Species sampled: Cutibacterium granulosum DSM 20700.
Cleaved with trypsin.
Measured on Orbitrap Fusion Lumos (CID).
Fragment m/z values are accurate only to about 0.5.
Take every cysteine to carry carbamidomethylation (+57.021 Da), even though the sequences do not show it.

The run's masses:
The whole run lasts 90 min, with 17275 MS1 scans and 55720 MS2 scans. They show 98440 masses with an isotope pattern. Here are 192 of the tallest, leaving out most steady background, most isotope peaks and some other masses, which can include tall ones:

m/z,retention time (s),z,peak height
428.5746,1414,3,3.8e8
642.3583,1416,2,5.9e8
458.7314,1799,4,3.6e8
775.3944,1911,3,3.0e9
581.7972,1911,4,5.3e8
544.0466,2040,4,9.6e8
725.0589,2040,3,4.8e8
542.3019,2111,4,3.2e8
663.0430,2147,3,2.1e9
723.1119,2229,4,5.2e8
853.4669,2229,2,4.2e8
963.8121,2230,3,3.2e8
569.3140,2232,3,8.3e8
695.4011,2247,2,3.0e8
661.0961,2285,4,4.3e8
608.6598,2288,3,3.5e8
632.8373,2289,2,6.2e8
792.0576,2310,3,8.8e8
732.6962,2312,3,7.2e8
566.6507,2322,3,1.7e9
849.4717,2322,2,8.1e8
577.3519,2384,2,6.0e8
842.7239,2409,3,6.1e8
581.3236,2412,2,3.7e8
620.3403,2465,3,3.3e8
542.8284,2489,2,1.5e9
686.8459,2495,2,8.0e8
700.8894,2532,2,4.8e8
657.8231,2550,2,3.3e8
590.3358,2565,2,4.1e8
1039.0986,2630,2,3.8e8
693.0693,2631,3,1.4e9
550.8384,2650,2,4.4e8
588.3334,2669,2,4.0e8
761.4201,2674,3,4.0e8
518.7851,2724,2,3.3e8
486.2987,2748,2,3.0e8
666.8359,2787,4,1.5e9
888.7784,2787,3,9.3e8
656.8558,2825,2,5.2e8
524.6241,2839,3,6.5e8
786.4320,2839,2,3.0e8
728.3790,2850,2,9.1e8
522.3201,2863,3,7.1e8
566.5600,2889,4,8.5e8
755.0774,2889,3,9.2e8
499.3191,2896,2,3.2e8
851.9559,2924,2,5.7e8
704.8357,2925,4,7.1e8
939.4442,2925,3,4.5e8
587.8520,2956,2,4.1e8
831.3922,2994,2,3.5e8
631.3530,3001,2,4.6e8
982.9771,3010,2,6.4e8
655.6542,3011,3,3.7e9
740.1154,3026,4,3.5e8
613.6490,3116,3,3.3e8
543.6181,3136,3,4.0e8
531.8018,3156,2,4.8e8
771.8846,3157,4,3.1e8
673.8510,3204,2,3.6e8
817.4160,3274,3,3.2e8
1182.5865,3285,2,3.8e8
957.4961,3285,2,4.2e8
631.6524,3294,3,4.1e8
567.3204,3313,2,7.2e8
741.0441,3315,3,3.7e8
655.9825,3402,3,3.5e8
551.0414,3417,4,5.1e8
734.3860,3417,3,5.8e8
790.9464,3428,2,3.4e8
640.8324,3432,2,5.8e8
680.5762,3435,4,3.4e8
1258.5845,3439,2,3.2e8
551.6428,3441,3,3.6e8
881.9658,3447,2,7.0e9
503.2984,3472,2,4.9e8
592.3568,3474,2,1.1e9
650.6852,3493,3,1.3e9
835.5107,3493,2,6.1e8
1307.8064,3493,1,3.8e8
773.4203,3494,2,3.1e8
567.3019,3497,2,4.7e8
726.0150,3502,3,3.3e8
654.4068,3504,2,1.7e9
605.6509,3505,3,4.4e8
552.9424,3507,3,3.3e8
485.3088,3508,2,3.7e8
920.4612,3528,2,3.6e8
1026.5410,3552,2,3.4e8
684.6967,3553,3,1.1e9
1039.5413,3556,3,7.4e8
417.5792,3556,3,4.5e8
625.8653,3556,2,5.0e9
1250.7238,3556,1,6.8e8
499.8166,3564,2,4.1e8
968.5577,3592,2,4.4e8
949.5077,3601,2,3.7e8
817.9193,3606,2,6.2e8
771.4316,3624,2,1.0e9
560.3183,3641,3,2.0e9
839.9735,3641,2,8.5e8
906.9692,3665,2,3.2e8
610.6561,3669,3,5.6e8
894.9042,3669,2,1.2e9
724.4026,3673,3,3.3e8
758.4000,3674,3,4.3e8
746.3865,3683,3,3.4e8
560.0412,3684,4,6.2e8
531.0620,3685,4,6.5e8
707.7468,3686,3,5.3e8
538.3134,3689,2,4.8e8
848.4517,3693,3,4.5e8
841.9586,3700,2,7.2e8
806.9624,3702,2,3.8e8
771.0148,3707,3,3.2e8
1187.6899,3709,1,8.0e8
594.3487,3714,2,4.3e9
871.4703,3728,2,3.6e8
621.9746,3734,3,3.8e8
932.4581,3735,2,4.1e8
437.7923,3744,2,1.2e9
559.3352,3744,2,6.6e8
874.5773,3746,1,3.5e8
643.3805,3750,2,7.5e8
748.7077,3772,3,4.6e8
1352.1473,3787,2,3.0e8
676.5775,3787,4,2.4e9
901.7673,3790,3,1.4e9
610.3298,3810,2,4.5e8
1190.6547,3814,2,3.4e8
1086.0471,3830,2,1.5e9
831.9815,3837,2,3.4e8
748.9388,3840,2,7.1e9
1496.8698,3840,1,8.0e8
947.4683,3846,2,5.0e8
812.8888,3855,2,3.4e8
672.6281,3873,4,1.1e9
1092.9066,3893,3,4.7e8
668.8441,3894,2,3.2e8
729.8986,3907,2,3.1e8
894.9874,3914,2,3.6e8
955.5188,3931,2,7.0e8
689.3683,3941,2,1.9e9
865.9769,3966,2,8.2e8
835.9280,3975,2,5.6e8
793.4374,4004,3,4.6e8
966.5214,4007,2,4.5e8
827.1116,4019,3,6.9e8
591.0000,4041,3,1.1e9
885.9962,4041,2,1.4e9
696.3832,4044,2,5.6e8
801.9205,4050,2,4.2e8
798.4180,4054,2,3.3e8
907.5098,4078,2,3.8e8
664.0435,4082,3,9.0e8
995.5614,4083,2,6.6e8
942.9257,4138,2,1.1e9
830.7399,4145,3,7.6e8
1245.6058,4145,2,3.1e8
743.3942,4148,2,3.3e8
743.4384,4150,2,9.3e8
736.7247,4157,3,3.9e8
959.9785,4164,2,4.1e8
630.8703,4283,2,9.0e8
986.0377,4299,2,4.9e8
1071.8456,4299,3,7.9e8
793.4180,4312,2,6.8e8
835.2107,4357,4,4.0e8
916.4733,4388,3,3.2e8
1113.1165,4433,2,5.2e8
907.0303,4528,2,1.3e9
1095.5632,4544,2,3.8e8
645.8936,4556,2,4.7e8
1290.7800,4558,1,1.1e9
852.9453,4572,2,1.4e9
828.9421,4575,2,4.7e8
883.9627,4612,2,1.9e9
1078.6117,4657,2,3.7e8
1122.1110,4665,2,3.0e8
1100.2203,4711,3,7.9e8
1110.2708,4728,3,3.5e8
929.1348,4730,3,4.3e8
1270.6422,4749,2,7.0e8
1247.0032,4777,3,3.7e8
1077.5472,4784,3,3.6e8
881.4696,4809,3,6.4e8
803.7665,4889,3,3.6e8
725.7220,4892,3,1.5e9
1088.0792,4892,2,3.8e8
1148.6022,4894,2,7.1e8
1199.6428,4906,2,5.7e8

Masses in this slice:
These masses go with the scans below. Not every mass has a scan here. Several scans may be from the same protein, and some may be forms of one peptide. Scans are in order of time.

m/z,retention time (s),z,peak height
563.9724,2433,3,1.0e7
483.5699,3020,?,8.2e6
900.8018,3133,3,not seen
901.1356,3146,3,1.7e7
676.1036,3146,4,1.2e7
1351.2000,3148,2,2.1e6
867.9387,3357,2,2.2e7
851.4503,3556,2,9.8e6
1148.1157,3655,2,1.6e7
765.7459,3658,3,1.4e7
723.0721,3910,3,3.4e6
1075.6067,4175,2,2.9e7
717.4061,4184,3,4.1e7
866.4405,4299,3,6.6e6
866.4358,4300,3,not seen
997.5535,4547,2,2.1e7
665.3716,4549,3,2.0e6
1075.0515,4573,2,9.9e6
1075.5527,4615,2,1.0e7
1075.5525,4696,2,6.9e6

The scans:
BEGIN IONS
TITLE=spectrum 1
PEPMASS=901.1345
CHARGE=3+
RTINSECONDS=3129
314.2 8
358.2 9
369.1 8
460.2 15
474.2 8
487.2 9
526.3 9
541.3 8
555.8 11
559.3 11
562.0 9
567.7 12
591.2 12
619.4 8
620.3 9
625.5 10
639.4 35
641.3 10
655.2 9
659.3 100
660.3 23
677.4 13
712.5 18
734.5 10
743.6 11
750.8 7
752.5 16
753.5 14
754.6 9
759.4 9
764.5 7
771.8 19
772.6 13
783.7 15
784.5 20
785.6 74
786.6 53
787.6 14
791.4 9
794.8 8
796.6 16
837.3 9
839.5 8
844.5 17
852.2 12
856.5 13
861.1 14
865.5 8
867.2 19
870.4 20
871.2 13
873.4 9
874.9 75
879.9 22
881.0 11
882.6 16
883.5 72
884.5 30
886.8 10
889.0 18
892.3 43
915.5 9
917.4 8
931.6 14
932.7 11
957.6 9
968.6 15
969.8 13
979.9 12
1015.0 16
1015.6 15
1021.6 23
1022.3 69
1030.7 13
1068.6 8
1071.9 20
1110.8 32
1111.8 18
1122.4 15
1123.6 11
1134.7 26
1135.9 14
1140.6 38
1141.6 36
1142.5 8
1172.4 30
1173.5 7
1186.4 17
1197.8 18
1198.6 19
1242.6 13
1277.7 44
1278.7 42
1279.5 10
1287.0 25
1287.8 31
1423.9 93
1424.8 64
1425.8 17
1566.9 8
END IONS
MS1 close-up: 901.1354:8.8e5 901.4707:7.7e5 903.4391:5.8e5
Identified fragments: 358.2 [b4], 460.2 [y4], 487.2 [b5], 526.3 [b6-H2O], 559.3 [y5], 639.4 [b13++], 641.3 [b7-H2O], 659.3 [b7], 660.3 [b7 isotope], 712.5 [y14++], 743.6 [y7], 752.5 [b15++], 839.5 [y25+++], 844.5 [b17++], 867.2 [y17++], 915.5 [b19++], 968.6 [b10], 979.9 [b20++], 1015.0 [b21++], 1021.6 [y20++], 1071.9 [b22++], 1110.8 [y11], 1111.8 [y11 isotope], 1123.6 [b12-NH3], 1140.6 [b12], 1172.4 [y23++], 1197.8 [y12], 1277.7 [b13 or b26++], 1287.0 [y26++], 1423.9 [y14], 1424.8 [y14 isotope]
Best candidate: KGGDEGDPIVTAHPESPAAQAIVELAK via the M+1 peak (90%); or KGGDEGDPIVTAHPESPAAQ[Deamidated]AIVELAK (5%)
Protein: Iron-sulfur cluster carrier protein (L860_08140, A0A9X5LSM9)

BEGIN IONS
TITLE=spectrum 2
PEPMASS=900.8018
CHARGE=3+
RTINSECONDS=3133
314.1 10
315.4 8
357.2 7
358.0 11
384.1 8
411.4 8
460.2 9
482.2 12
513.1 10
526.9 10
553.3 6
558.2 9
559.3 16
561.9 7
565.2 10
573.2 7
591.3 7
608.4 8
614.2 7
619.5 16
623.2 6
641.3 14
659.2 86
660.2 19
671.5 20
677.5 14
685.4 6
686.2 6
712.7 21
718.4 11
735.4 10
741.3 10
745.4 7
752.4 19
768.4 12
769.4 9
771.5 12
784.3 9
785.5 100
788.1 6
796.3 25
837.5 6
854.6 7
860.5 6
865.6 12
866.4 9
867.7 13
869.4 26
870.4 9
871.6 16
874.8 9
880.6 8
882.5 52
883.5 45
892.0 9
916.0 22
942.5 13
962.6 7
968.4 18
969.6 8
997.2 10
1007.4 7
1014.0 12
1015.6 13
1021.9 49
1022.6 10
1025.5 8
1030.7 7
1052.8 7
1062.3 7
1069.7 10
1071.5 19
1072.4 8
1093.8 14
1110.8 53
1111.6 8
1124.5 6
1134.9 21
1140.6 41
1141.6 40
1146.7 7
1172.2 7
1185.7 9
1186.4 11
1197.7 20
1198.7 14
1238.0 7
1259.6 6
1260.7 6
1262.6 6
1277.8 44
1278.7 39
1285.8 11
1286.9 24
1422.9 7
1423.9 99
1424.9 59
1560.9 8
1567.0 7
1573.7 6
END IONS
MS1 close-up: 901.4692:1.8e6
Identified fragments: 358.0 [b4], 460.2 [y4], 559.3 [y5], 641.3 [b7-H2O], 659.2 [b7], 660.2 [b7 isotope], 712.7 [y14++], 752.4 [b15++], 796.3 [b16++], 854.6 [y8-NH3], 869.4 [b9], 870.4 [b9 isotope], 871.6 [y8], 942.5 [y9], 968.4 [b10], 969.6 [b10 isotope], 1021.9 [y20++], 1069.7 [b11], 1071.5 [b22++], 1110.8 [y11], 1111.6 [y11 isotope], 1140.6 [b12], 1172.2 [y23++], 1185.7 [b24++], 1197.7 [y12], 1198.7 [y12 isotope], 1259.6 [b13-H2O], 1277.8 [b26++ or b13], 1286.9 [y26++], 1423.9 [y14], 1424.9 [y14 isotope], 1560.9 [y15], 1573.7 [b16-NH3]
Best candidate: KGGDEGDPIVTAHPESPAAQAIVELAK (99%)
Protein: Iron-sulfur cluster carrier protein (L860_08140, A0A9X5LSM9)

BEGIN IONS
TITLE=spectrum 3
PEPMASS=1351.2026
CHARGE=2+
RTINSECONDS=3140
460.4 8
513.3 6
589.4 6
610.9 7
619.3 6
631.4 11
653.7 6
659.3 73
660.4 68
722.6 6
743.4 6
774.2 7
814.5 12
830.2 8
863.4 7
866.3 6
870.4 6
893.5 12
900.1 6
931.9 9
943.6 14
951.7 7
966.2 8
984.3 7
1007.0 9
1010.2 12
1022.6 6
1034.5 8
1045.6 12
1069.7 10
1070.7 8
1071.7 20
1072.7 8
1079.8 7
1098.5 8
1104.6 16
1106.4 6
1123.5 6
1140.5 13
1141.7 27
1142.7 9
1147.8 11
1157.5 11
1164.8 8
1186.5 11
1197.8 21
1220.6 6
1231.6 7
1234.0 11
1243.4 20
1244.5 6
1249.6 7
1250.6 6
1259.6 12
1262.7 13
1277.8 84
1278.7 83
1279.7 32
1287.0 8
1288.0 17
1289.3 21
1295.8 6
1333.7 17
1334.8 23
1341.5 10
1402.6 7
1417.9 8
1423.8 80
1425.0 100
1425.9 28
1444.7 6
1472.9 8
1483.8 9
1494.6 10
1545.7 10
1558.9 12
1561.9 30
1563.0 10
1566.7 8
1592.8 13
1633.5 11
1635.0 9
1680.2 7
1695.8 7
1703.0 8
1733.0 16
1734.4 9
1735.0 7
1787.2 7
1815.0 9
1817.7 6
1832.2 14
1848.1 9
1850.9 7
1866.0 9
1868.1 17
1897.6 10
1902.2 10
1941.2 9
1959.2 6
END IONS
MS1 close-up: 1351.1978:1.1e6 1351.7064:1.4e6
Identified fragments: 460.4 [y4], 631.4 [a7], 659.3 [b7], 951.7 [b10-NH3], 1069.7 [b11], 1070.7 [b11 isotope], 1071.7 [b22++], 1123.5 [b12-NH3], 1140.5 [b12], 1197.8 [y12], 1259.6 [b13-H2O], 1277.8 [b13], 1278.7 [b13 isotope], 1287.0 [y26++], 1423.8 [y14], 1733.0 [y17], 1815.0 [y18-NH3], 1832.2 [y18]
Best candidate: KGGDEGDPIVTAHPESPAAQAIVELAK via the M+1 peak (85%)
Protein: Iron-sulfur cluster carrier protein (L860_08140, A0A9X5LSM9)

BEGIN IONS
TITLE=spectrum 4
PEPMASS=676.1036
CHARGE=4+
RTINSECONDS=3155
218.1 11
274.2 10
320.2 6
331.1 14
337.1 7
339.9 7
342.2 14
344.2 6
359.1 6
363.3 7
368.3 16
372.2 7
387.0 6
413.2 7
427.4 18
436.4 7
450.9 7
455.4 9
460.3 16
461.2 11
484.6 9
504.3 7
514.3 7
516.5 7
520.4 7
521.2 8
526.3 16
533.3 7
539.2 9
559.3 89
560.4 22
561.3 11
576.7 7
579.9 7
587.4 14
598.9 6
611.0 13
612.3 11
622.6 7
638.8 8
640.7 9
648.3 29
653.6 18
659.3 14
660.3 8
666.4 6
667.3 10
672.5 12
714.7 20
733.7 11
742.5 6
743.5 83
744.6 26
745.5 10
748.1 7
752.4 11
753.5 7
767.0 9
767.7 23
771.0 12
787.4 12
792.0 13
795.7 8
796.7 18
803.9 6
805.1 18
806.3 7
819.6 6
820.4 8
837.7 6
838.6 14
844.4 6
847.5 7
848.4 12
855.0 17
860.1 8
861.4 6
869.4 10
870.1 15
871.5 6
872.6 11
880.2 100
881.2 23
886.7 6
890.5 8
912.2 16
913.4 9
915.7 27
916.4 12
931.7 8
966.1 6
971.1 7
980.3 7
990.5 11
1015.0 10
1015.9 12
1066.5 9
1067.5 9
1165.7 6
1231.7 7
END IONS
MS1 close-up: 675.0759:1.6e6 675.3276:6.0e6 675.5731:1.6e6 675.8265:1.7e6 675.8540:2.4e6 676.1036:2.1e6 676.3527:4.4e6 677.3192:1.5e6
Identified fragments: 218.1 [y2], 331.1 [y3], 436.4 [y8++], 460.3 [y4], 559.3 [y5], 560.4 [y5 isotope], 659.3 [b7], 672.5 [y6], 743.5 [y7], 744.6 [y7 isotope], 752.4 [b15++], 820.4 [y24+++], 844.4 [b17++], 869.4 [b9], 871.5 [y8], 880.2 [b18++], 915.7 [b19++], 916.4 [y18++], 1015.0 [b21++]
Best candidate: KGGDEGDPIVTAHPESPAAQAIVELAK via the M+1 peak (99%)
Protein: Iron-sulfur cluster carrier protein (L860_08140, A0A9X5LSM9)

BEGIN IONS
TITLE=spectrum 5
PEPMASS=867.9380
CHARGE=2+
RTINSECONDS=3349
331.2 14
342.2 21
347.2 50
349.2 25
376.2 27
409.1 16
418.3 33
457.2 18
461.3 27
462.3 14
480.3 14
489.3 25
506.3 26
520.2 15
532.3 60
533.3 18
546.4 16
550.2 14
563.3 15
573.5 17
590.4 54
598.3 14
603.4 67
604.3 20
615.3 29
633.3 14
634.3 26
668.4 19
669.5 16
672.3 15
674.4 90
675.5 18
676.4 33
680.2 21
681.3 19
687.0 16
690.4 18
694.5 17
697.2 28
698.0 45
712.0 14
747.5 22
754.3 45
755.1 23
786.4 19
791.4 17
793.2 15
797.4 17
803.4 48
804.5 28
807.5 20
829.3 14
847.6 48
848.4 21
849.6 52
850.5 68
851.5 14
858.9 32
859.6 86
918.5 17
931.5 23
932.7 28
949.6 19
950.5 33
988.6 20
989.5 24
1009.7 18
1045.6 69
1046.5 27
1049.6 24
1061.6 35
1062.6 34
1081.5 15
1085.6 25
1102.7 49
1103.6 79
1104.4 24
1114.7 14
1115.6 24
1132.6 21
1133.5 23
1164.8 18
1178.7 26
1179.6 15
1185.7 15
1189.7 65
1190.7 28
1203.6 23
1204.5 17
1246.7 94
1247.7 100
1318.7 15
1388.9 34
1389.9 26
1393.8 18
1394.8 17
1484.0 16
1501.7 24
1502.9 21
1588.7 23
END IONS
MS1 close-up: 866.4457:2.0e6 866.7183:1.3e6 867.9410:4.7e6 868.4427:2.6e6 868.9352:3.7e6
Identified fragments: 342.2 [b3], 347.2 [y3], 418.3 [y4], 461.3 [a4], 489.3 [b4], 532.3 [y5], 533.3 [y5 isotope], 546.4 [b5], 603.4 [y6], 604.3 [y6 isotope], 615.3 [b6-H2O], 633.3 [b6], 674.4 [y7], 675.5 [y7 isotope], 690.4 [b7], 747.5 [b8], 754.3 [y16++], 786.4 [b9-H2O], 803.4 [y8], 858.9 [precursor-H2O++], 931.5 [y9], 988.6 [y10], 1045.6 [y11], 1046.5 [y11 isotope], 1061.6 [b11], 1085.6 [y12-NH3], 1102.7 [y12], 1114.7 [b12-H2O], 1115.6 [b12-NH3], 1132.6 [b12], 1189.7 [y13], 1190.7 [y13 isotope], 1203.6 [b13], 1204.5 [b13 isotope], 1246.7 [y14], 1393.8 [y15], 1394.8 [y15 isotope], 1501.7 [b16], 1502.9 [b16 isotope], 1588.7 [b17]
Best candidate: IDLFGSGGGQEAANALSK (99%)
Protein: Iron-sulfur cluster carrier protein (L860_08140, A0A9X5LSM9)

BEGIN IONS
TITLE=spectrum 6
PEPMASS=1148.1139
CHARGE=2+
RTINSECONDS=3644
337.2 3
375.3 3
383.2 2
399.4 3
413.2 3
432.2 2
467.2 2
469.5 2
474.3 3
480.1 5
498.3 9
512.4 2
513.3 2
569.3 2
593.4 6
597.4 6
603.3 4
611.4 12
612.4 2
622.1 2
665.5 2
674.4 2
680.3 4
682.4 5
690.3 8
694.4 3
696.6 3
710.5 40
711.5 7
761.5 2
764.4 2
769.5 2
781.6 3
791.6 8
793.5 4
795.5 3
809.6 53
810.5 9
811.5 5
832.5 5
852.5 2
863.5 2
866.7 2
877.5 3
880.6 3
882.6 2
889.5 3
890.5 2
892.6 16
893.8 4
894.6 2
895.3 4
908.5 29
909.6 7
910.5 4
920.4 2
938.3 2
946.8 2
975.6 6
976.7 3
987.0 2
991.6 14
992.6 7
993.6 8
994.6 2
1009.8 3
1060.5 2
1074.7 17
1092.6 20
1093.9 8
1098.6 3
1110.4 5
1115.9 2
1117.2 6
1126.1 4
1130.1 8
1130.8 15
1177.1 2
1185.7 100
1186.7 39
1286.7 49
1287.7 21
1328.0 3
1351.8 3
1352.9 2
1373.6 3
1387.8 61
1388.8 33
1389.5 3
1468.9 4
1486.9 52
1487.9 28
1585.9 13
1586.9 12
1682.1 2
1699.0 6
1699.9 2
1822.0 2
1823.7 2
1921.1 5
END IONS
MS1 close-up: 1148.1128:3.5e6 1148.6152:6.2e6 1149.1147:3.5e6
Identified fragments: 375.3 [y3], 474.3 [y4], 498.3 [b5], 593.4 [y11++], 597.4 [b6], 603.3 [y5], 682.4 [a7], 690.3 [y6], 694.4 [y13++], 710.5 [b7], 711.5 [b7 isotope], 761.5 [y7], 781.6 [a8], 791.6 [b8-H2O], 793.5 [y15++], 809.6 [b8], 810.5 [b8 isotope], 832.5 [y8], 880.6 [a9], 908.5 [b9], 909.6 [b9 isotope], 991.6 [b10-H2O], 1009.8 [b10], 1092.6 [b11-H2O], 1098.6 [y21++], 1185.7 [y11], 1186.7 [y11 isotope], 1286.7 [y12], 1287.7 [y12 isotope], 1387.8 [y13], 1388.8 [y13 isotope], 1486.9 [y14], 1487.9 [y14 isotope], 1585.9 [y15], 1586.9 [y15 isotope], 1699.0 [y16], 1699.9 [y16 isotope], 1822.0 [b18], 1921.1 [b19]
Best candidate: VPTAEVLVVTTPQQAASEVAER (99%)
Protein: Iron-sulfur cluster carrier protein (L860_08140, A0A9X5LSM9)

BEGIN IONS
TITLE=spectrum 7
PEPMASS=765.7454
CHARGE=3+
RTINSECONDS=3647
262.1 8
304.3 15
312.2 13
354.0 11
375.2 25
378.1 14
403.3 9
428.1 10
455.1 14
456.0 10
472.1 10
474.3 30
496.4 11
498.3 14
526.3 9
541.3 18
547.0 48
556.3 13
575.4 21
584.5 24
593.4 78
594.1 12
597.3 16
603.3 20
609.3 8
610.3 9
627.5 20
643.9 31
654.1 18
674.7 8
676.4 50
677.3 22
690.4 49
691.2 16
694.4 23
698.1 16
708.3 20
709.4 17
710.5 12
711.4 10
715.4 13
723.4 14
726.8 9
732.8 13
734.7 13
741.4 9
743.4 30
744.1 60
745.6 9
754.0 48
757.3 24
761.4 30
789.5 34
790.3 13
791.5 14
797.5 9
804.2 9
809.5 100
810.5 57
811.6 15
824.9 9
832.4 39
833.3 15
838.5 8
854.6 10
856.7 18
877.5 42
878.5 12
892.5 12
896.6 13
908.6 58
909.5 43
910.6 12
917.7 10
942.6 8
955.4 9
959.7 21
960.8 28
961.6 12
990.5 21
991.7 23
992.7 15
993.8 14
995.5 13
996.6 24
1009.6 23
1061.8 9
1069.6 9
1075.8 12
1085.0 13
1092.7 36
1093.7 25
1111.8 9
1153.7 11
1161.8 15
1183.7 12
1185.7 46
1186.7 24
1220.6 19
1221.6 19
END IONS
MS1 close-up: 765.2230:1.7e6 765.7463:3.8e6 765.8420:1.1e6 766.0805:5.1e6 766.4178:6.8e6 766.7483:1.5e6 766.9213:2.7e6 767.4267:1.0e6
The same neutral mass as scan 6, in a different charge state and at about the same time. The peaks in common include that scan's y4, y5, y6, y7, y8, y11, y11++ and y13++.
Identified fragments: 304.3 [y2], 375.2 [y3], 474.3 [y4], 498.3 [b5], 547.0 [b11-H2O++], 593.4 [y11++], 597.3 [b6], 603.3 [y5], 643.9 [y12++], 690.4 [y6], 691.2 [y6 isotope], 694.4 [y13++], 744.1 [y14++], 761.4 [y7], 791.5 [b8-H2O], 809.5 [b8], 810.5 [b8 isotope], 832.4 [y8], 833.3 [y8 isotope], 908.6 [b9], 996.6 [b20++], 1009.6 [b10], 1185.7 [y11], 1186.7 [y11 isotope]
Best candidate: VPTAEVLVVTTPQQAASEVAER (99%)
Protein: Iron-sulfur cluster carrier protein (L860_08140, A0A9X5LSM9)

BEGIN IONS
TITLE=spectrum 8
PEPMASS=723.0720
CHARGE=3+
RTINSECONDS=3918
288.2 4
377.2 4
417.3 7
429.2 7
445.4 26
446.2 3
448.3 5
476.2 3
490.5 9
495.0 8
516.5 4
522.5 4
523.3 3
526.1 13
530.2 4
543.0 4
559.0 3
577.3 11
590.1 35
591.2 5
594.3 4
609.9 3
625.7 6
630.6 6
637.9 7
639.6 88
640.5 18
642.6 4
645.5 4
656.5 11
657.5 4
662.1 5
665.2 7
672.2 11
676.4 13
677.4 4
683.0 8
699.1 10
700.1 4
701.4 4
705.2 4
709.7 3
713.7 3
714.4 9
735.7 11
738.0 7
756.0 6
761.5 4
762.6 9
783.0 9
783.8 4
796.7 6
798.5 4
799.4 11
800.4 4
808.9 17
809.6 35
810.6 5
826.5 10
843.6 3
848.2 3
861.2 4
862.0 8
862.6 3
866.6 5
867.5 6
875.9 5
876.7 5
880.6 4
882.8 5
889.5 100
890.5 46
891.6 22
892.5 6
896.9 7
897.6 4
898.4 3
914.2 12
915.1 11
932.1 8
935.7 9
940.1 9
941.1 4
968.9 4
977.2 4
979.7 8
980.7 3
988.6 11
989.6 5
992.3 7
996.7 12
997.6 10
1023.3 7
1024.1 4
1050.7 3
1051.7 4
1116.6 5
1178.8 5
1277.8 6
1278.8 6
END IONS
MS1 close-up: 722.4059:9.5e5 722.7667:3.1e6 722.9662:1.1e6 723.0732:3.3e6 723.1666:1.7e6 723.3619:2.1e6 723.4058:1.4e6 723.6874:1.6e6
Identified fragments: 288.2 [y2], 417.3 [y3], 445.4 [y7++], 490.5 [b9++], 495.0 [y8++], 526.1 [b10++], 559.0 [y9++], 590.1 [b11++], 639.6 [b12++], 645.5 [y5], 656.5 [b6], 657.5 [b6 isotope], 756.0 [y13++], 889.5 [y7], 890.5 [y7 isotope], 940.1 [b17++ or y17-H2O++], 979.7 [b9], 980.7 [b9 isotope], 988.6 [y8], 989.6 [y8 isotope], 996.7 [b18++ or y18-H2O++], 1050.7 [b10], 1116.6 [y9], 1178.8 [b11], 1277.8 [b12], 1278.8 [b12 isotope]
Best candidate: RLGTEVPLLAQVPM[Oxidation]DIELR via the M+1 peak (99%)
Protein: Iron-sulfur cluster carrier protein (L860_08140, A0A9X5LSM9)

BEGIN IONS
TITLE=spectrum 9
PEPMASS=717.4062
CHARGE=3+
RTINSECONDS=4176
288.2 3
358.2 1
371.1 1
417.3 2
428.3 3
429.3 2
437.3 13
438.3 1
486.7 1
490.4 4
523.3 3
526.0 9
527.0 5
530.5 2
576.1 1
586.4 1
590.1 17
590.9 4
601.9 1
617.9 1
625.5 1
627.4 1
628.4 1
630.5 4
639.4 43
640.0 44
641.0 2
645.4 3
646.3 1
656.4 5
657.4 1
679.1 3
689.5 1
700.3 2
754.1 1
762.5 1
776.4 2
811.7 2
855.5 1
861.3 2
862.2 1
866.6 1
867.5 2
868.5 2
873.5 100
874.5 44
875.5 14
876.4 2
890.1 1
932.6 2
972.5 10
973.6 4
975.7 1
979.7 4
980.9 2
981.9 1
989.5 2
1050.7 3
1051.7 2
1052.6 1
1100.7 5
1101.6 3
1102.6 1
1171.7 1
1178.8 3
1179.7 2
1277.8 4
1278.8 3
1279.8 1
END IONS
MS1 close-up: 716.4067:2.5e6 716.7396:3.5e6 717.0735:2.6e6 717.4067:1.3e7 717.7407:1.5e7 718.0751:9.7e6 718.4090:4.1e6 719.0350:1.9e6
Identified fragments: 288.2 [y2], 417.3 [y3], 428.3 [b4], 437.3 [y7++], 490.4 [b9++], 526.0 [b10++], 530.5 [y4], 590.1 [b11++], 630.5 [b12-H2O++], 639.4 [b12++ or b6-NH3], 645.4 [y5], 646.3 [y5 isotope], 656.4 [b6], 657.4 [b6 isotope], 679.1 [b13-H2O++], 776.4 [y6], 867.5 [b16++], 873.5 [y7], 874.5 [y7 isotope], 972.5 [y8], 973.6 [y8 isotope], 979.7 [b9], 980.9 [b9 isotope], 1050.7 [b10], 1051.7 [b10 isotope], 1100.7 [y9], 1101.6 [y9 isotope], 1171.7 [y10], 1178.8 [b11], 1179.7 [b11 isotope], 1277.8 [b12], 1278.8 [b12 isotope]
Best candidate: RLGTEVPLLAQVPMDIELR (99%)
Protein: Iron-sulfur cluster carrier protein (L860_08140, A0A9X5LSM9)

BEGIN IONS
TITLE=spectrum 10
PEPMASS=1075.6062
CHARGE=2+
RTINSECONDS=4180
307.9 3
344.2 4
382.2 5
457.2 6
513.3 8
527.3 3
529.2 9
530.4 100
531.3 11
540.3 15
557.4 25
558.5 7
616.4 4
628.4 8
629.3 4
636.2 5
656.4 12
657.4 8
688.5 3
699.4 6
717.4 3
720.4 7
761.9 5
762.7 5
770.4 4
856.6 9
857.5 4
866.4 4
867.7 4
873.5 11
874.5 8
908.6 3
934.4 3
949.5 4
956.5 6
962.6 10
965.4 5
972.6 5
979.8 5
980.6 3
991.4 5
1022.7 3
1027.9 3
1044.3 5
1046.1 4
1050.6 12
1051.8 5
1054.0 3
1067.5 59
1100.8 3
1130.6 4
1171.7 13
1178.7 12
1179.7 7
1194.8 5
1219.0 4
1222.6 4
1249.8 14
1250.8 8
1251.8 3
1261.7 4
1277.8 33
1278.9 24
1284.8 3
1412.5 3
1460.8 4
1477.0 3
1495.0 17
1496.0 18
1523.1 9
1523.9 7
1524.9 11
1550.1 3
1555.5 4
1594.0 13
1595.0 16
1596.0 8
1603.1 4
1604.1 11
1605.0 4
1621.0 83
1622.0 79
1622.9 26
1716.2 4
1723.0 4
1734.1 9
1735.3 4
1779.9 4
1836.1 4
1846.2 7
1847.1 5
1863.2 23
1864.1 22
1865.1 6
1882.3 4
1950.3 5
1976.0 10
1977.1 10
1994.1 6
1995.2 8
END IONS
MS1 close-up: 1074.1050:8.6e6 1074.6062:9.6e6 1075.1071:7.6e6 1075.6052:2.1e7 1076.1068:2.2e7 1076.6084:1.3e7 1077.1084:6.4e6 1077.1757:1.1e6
Same neutral mass as scan 9, in a different charge state and at about the same time. The peaks in common include that scan's b10, b11, b12, y4, y7, y8, y9 and y10.
Identified fragments: 513.3 [y4-NH3], 530.4 [y4], 531.3 [y4 isotope], 540.3 [b5-NH3], 557.4 [b5], 558.5 [b5 isotope], 656.4 [b6], 873.5 [y7], 962.6 [b9-NH3], 972.6 [y8], 1022.7 [a10], 1050.6 [b10], 1051.8 [b10 isotope], 1067.5 [precursor-NH3++], 1100.8 [y9], 1171.7 [y10], 1178.7 [b11], 1179.7 [b11 isotope], 1249.8 [a12], 1277.8 [b12], 1278.9 [b12 isotope], 1284.8 [y11], 1477.0 [y13-H2O], 1495.0 [y13], 1496.0 [y13 isotope], 1594.0 [y14], 1603.1 [b15-H2O], 1621.0 [b15], 1622.0 [b15 isotope], 1723.0 [y15], 1734.1 [b16], 1735.3 [b16 isotope], 1846.2 [b17-NH3], 1847.1 [b17-NH3 isotope], 1863.2 [b17], 1864.1 [b17 isotope], 1976.0 [b18], 1994.1 [y18], 1995.2 [y18 isotope]
Best candidate: RLGTEVPLLAQVPMDIELR (99%)
Protein: Iron-sulfur cluster carrier protein (L860_08140, A0A9X5LSM9)

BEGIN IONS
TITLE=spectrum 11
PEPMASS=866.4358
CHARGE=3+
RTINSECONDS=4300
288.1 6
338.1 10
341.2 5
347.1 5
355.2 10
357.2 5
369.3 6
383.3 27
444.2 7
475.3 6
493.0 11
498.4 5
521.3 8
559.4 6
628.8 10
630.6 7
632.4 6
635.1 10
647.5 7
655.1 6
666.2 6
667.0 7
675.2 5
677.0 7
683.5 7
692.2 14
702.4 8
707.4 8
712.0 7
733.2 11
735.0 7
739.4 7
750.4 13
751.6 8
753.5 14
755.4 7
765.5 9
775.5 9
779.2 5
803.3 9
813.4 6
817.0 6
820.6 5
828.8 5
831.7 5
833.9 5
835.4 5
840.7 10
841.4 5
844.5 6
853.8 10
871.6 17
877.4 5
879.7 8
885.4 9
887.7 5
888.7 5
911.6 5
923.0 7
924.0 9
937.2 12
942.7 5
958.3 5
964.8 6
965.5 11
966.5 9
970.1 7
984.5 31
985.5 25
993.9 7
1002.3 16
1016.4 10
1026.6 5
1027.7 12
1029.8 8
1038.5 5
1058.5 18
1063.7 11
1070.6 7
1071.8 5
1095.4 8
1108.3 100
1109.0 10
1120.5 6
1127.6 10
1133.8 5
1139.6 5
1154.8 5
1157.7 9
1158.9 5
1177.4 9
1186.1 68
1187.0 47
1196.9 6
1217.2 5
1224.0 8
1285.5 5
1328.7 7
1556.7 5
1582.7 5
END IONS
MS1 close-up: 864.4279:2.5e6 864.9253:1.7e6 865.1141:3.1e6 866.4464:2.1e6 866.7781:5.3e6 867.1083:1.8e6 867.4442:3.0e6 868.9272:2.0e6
Identified fragments: 338.1 [y2], 355.2 [a4], 383.3 [b4], 707.4 [b7-H2O], 735.0 [y13++], 753.5 [y6], 817.0 [b15++], 871.6 [y15++], 923.0 [b17++], 937.2 [y16++], 965.5 [y8], 1002.3 [b19++], 1058.5 [y18++], 1108.3 [y19++], 1120.5 [y10-NH3], 1157.7 [y20++], 1186.1 [y21++]
Best candidate: IIGVVENMSWLAFTAPDTGKEYR (90%)
Protein: Iron-sulfur cluster carrier protein (L860_08140, A0A9X5LSM9)

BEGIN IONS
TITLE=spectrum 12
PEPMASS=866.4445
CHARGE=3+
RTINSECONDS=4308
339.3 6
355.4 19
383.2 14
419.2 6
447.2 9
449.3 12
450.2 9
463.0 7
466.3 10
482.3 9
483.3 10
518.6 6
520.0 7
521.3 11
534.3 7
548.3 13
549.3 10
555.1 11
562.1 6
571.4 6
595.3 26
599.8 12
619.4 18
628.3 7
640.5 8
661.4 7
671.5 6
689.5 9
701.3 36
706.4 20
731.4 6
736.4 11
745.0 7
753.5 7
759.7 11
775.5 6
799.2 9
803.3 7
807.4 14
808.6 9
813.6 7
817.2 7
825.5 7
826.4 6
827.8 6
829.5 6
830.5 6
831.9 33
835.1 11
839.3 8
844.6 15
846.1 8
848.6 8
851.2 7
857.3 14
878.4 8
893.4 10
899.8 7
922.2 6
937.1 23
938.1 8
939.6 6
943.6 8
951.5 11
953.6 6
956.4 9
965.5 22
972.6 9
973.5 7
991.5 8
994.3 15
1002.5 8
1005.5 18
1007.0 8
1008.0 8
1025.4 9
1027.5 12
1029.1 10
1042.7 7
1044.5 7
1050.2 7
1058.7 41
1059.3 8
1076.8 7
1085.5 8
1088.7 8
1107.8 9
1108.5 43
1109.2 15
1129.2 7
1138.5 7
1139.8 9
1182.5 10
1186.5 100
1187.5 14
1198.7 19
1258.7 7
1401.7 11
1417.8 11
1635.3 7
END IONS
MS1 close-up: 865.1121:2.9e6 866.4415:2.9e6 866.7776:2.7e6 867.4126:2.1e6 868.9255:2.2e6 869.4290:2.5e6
The same precursor as scan 11 and at about the same time. Shared peaks include scan 11's b4, y6, y8, y16++, y18++, y19++ and y21++.
Identified fragments: 383.2 [b4], 482.3 [b5], 483.3 [y8++], 595.3 [y4], 736.4 [y6-NH3], 753.5 [y6], 827.8 [y14++], 839.3 [b8-NH3], 937.1 [y16++], 943.6 [b9], 965.5 [y8], 994.3 [y17++], 1058.7 [y18++], 1108.5 [y19++], 1186.5 [y21++]
Best candidate: IIGVVENMSWLAFTAPDTGKEYR (99%)
Protein: Iron-sulfur cluster carrier protein (L860_08140, A0A9X5LSM9)

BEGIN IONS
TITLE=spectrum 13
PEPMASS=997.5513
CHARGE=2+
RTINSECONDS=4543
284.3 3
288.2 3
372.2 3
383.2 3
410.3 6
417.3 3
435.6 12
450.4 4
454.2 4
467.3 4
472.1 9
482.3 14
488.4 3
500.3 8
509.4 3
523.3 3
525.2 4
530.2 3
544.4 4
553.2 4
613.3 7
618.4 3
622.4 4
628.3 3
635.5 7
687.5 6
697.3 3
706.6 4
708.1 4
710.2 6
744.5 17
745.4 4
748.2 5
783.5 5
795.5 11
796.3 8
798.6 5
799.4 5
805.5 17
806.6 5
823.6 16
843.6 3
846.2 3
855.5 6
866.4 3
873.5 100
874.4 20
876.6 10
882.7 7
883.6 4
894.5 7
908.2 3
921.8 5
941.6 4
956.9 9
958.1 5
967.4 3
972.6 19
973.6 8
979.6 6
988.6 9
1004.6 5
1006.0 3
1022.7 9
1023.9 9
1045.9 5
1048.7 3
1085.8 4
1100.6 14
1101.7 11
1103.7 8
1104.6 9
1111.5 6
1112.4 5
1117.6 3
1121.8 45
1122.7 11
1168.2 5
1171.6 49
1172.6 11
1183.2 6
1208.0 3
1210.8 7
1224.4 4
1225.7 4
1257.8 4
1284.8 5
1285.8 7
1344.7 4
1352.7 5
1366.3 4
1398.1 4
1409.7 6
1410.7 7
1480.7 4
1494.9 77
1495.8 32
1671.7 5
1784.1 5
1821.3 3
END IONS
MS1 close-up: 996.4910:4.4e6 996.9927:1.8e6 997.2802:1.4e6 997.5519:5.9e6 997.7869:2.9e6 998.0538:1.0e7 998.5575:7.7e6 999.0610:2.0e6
Compared with scan 9, this peptide measures about 156.11 Da lighter. The peaks in common include that scan's y2, y3, y4, y7, y8, y9 and y10. Moved by the same mass: scan 9's b6 to 500.3 (b5 here), b9 to 823.6 (b8 here), b10 to 894.5 (b9 here), b11 to 1022.7 (b10 here), b12 to 1121.8 (b11 here).
Identified fragments: 288.2 [y2], 383.2 [b4-H2O], 417.3 [y3], 472.1 [a5], 482.3 [b5-H2O], 500.3 [b5], 530.2 [y4], 628.3 [y5-NH3], 795.5 [a8], 805.5 [b8-H2O], 806.6 [b8-H2O isotope], 823.6 [b8], 855.5 [y7-H2O], 873.5 [y7], 874.4 [y7 isotope], 876.6 [b9-H2O], 894.5 [b9], 972.6 [y8], 973.6 [y8 isotope], 988.6 [precursor-H2O++], 1004.6 [b10-H2O], 1022.7 [b10], 1100.6 [y9], 1101.7 [y9 isotope], 1103.7 [b11-H2O], 1104.6 [b11-NH3], 1121.8 [b11], 1122.7 [b11 isotope], 1171.6 [y10], 1172.6 [y10 isotope], 1284.8 [y11], 1494.9 [y13], 1495.8 [y13 isotope]
Best candidate: LGTEVPLLAQVPMDIELR (99%)
Protein: Iron-sulfur cluster carrier protein (L860_08140, A0A9X5LSM9)

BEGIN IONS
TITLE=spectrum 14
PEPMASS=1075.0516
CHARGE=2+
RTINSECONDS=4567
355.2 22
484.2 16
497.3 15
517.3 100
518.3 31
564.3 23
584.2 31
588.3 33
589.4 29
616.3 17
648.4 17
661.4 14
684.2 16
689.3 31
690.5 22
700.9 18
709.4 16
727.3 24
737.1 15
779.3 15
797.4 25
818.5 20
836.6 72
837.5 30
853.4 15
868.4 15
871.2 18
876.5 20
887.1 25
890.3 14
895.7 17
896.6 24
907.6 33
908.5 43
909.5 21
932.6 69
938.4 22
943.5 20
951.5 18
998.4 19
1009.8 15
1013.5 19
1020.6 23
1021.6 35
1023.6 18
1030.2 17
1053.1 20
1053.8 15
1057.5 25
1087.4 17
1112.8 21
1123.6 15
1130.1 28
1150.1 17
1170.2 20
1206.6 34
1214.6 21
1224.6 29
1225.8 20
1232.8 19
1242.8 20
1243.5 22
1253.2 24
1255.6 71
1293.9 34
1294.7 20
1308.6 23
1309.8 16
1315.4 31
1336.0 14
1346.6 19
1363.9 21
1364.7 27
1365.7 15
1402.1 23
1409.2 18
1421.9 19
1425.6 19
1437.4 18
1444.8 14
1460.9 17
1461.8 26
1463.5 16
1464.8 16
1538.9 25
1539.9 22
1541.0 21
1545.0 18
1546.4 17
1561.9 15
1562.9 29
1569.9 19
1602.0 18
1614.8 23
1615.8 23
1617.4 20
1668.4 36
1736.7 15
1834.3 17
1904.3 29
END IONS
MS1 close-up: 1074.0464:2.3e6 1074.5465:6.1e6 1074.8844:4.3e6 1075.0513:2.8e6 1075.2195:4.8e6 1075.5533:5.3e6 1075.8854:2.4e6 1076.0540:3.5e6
Identified fragments: 517.3 [y5], 518.3 [y5 isotope], 588.3 [y6], 689.3 [y7], 836.6 [y8], 837.5 [y8 isotope], 907.6 [y9], 943.5 [b9], 1020.6 [y10], 1112.8 [b10-NH3], 1206.6 [y11], 1242.8 [b11], 1293.9 [y12], 1294.7 [y12 isotope], 1460.9 [b13], 1538.9 [y14], 1539.9 [y14 isotope], 1545.0 [b14-NH3], 1561.9 [b14]
Best candidate: IIGVVENMSWLAFTAPDTGK (90%)
Protein: Iron-sulfur cluster carrier protein (L860_08140, A0A9X5LSM9)

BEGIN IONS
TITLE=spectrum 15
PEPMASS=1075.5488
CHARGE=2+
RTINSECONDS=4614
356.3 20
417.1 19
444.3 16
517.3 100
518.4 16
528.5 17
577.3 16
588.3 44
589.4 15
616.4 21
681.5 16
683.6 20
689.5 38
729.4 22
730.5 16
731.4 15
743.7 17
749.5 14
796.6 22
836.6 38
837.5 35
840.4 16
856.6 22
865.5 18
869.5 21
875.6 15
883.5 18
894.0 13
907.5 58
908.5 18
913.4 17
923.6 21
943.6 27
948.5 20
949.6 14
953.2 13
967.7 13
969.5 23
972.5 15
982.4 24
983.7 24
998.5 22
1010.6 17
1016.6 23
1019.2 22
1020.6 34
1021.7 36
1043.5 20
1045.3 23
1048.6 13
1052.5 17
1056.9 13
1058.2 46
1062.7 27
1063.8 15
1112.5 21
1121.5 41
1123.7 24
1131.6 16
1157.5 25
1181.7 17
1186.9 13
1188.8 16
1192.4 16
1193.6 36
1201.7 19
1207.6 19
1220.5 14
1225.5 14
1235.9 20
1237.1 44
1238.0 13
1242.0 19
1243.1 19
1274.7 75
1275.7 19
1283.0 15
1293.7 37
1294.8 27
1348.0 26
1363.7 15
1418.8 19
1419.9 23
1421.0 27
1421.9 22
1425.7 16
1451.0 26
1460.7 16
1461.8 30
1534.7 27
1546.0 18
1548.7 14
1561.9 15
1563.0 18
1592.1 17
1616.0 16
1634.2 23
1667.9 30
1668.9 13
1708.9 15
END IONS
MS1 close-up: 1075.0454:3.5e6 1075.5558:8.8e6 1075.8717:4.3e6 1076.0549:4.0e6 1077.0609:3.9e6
Identified fragments: nothing assigned
Best candidate: unassigned

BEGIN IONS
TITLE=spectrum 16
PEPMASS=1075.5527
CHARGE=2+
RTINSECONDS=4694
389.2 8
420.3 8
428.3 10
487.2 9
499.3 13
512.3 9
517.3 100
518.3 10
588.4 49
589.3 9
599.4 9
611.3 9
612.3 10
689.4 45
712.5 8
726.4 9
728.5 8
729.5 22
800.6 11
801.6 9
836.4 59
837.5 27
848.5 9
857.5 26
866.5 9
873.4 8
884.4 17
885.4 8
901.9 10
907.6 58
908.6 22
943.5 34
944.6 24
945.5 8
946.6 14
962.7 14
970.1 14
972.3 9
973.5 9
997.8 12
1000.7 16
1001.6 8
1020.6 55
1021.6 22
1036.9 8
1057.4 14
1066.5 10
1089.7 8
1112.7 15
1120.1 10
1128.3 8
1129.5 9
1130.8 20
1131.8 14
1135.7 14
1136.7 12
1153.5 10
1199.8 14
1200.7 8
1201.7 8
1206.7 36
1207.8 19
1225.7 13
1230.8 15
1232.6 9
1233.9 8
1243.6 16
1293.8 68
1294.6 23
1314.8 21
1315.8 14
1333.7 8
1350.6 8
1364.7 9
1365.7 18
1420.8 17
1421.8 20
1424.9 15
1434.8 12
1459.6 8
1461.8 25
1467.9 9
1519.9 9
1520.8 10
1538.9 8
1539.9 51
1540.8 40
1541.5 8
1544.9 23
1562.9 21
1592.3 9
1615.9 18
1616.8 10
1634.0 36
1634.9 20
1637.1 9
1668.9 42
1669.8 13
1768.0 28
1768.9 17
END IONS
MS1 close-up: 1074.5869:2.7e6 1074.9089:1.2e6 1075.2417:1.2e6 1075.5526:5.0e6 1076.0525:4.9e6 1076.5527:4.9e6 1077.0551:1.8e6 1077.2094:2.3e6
Compared with scan 14, the neutral mass is about 1.00 Da heavier. Shared peaks include that scan's y5, y6, y7, y8, y9, y10, y11 and y12.
Identified fragments: 420.3 [y4], 517.3 [y5], 518.3 [y5 isotope], 588.4 [y6], 589.3 [y6 isotope], 689.4 [y7], 726.4 [b7], 836.4 [y8], 837.5 [y8 isotope], 857.5 [b8], 907.6 [y9], 908.6 [y9 isotope], 944.6 [b9], 945.5 [b9 isotope], 962.7 [y18++], 1020.6 [y10], 1021.6 [y10 isotope], 1112.7 [b10-H2O], 1130.8 [b10], 1131.8 [b10 isotope], 1206.7 [y11], 1207.8 [y11 isotope], 1225.7 [b11-H2O], 1293.8 [y12], 1294.6 [y12 isotope], 1314.8 [b12], 1315.8 [b12 isotope], 1424.9 [y13], 1461.8 [b13], 1539.9 [y14], 1540.8 [y14 isotope], 1544.9 [b14-H2O], 1562.9 [b14], 1615.9 [b15-H2O], 1616.8 [b15-H2O isotope], 1634.0 [b15], 1634.9 [b15 isotope], 1668.9 [y15], 1669.8 [y15 isotope], 1768.0 [y16], 1768.9 [y16 isotope]
Best candidate: IIGVVEN[Deamidated]MSWLAFTAPDTGK (98%)
Protein: Iron-sulfur cluster carrier protein (L860_08140, A0A9X5LSM9)

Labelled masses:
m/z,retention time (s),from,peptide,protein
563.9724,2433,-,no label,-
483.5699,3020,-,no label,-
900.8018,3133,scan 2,KGGDEGDPIVTAHPESPAAQAIVELAK,Iron-sulfur cluster carrier protein (A0A9X5LSM9)
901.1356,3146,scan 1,KGGDEGDPIVTAHPESPAAQAIVELAK via the M+1 peak,Iron-sulfur cluster carrier protein (A0A9X5LSM9)
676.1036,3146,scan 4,KGGDEGDPIVTAHPESPAAQAIVELAK via the M+1 peak,Iron-sulfur cluster carrier protein (A0A9X5LSM9)
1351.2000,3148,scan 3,KGGDEGDPIVTAHPESPAAQAIVELAK via the M+1 peak,Iron-sulfur cluster carrier protein (A0A9X5LSM9)
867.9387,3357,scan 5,IDLFGSGGGQEAANALSK,Iron-sulfur cluster carrier protein (A0A9X5LSM9)
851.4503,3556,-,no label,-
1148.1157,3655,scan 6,VPTAEVLVVTTPQQAASEVAER,Iron-sulfur cluster carrier protein (A0A9X5LSM9)
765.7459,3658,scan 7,VPTAEVLVVTTPQQAASEVAER,Iron-sulfur cluster carrier protein (A0A9X5LSM9)
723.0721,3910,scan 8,RLGTEVPLLAQVPM[Oxidation]DIELR via the M+1 peak,Iron-sulfur cluster carrier protein (A0A9X5LSM9)
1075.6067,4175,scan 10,RLGTEVPLLAQVPMDIELR,Iron-sulfur cluster carrier protein (A0A9X5LSM9)
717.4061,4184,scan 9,RLGTEVPLLAQVPMDIELR,Iron-sulfur cluster carrier protein (A0A9X5LSM9)
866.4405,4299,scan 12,IIGVVENMSWLAFTAPDTGKEYR,Iron-sulfur cluster carrier protein (A0A9X5LSM9)
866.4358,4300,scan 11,IIGVVENMSWLAFTAPDTGKEYR,Iron-sulfur cluster carrier protein (A0A9X5LSM9)
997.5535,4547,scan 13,LGTEVPLLAQVPMDIELR,Iron-sulfur cluster carrier protein (A0A9X5LSM9)
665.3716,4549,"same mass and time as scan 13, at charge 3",LGTEVPLLAQVPMDIELR,Iron-sulfur cluster carrier protein (A0A9X5LSM9)
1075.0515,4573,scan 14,IIGVVENMSWLAFTAPDTGK,Iron-sulfur cluster carrier protein (A0A9X5LSM9)
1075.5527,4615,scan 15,no label,-
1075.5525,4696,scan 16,IIGVVEN[Deamidated]MSWLAFTAPDTGK,Iron-sulfur cluster carrier protein (A0A9X5LSM9)

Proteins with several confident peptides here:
- Scans 1, 2, 3, 4, 5, 6, 7, 8, 9, 10, 11, 12, 13, 14 and 16: 7 peptides of Iron-sulfur cluster carrier protein (L860_08140, A0A9X5LSM9). These scans cover residues 246-267 and 279-365 of its 387 residues.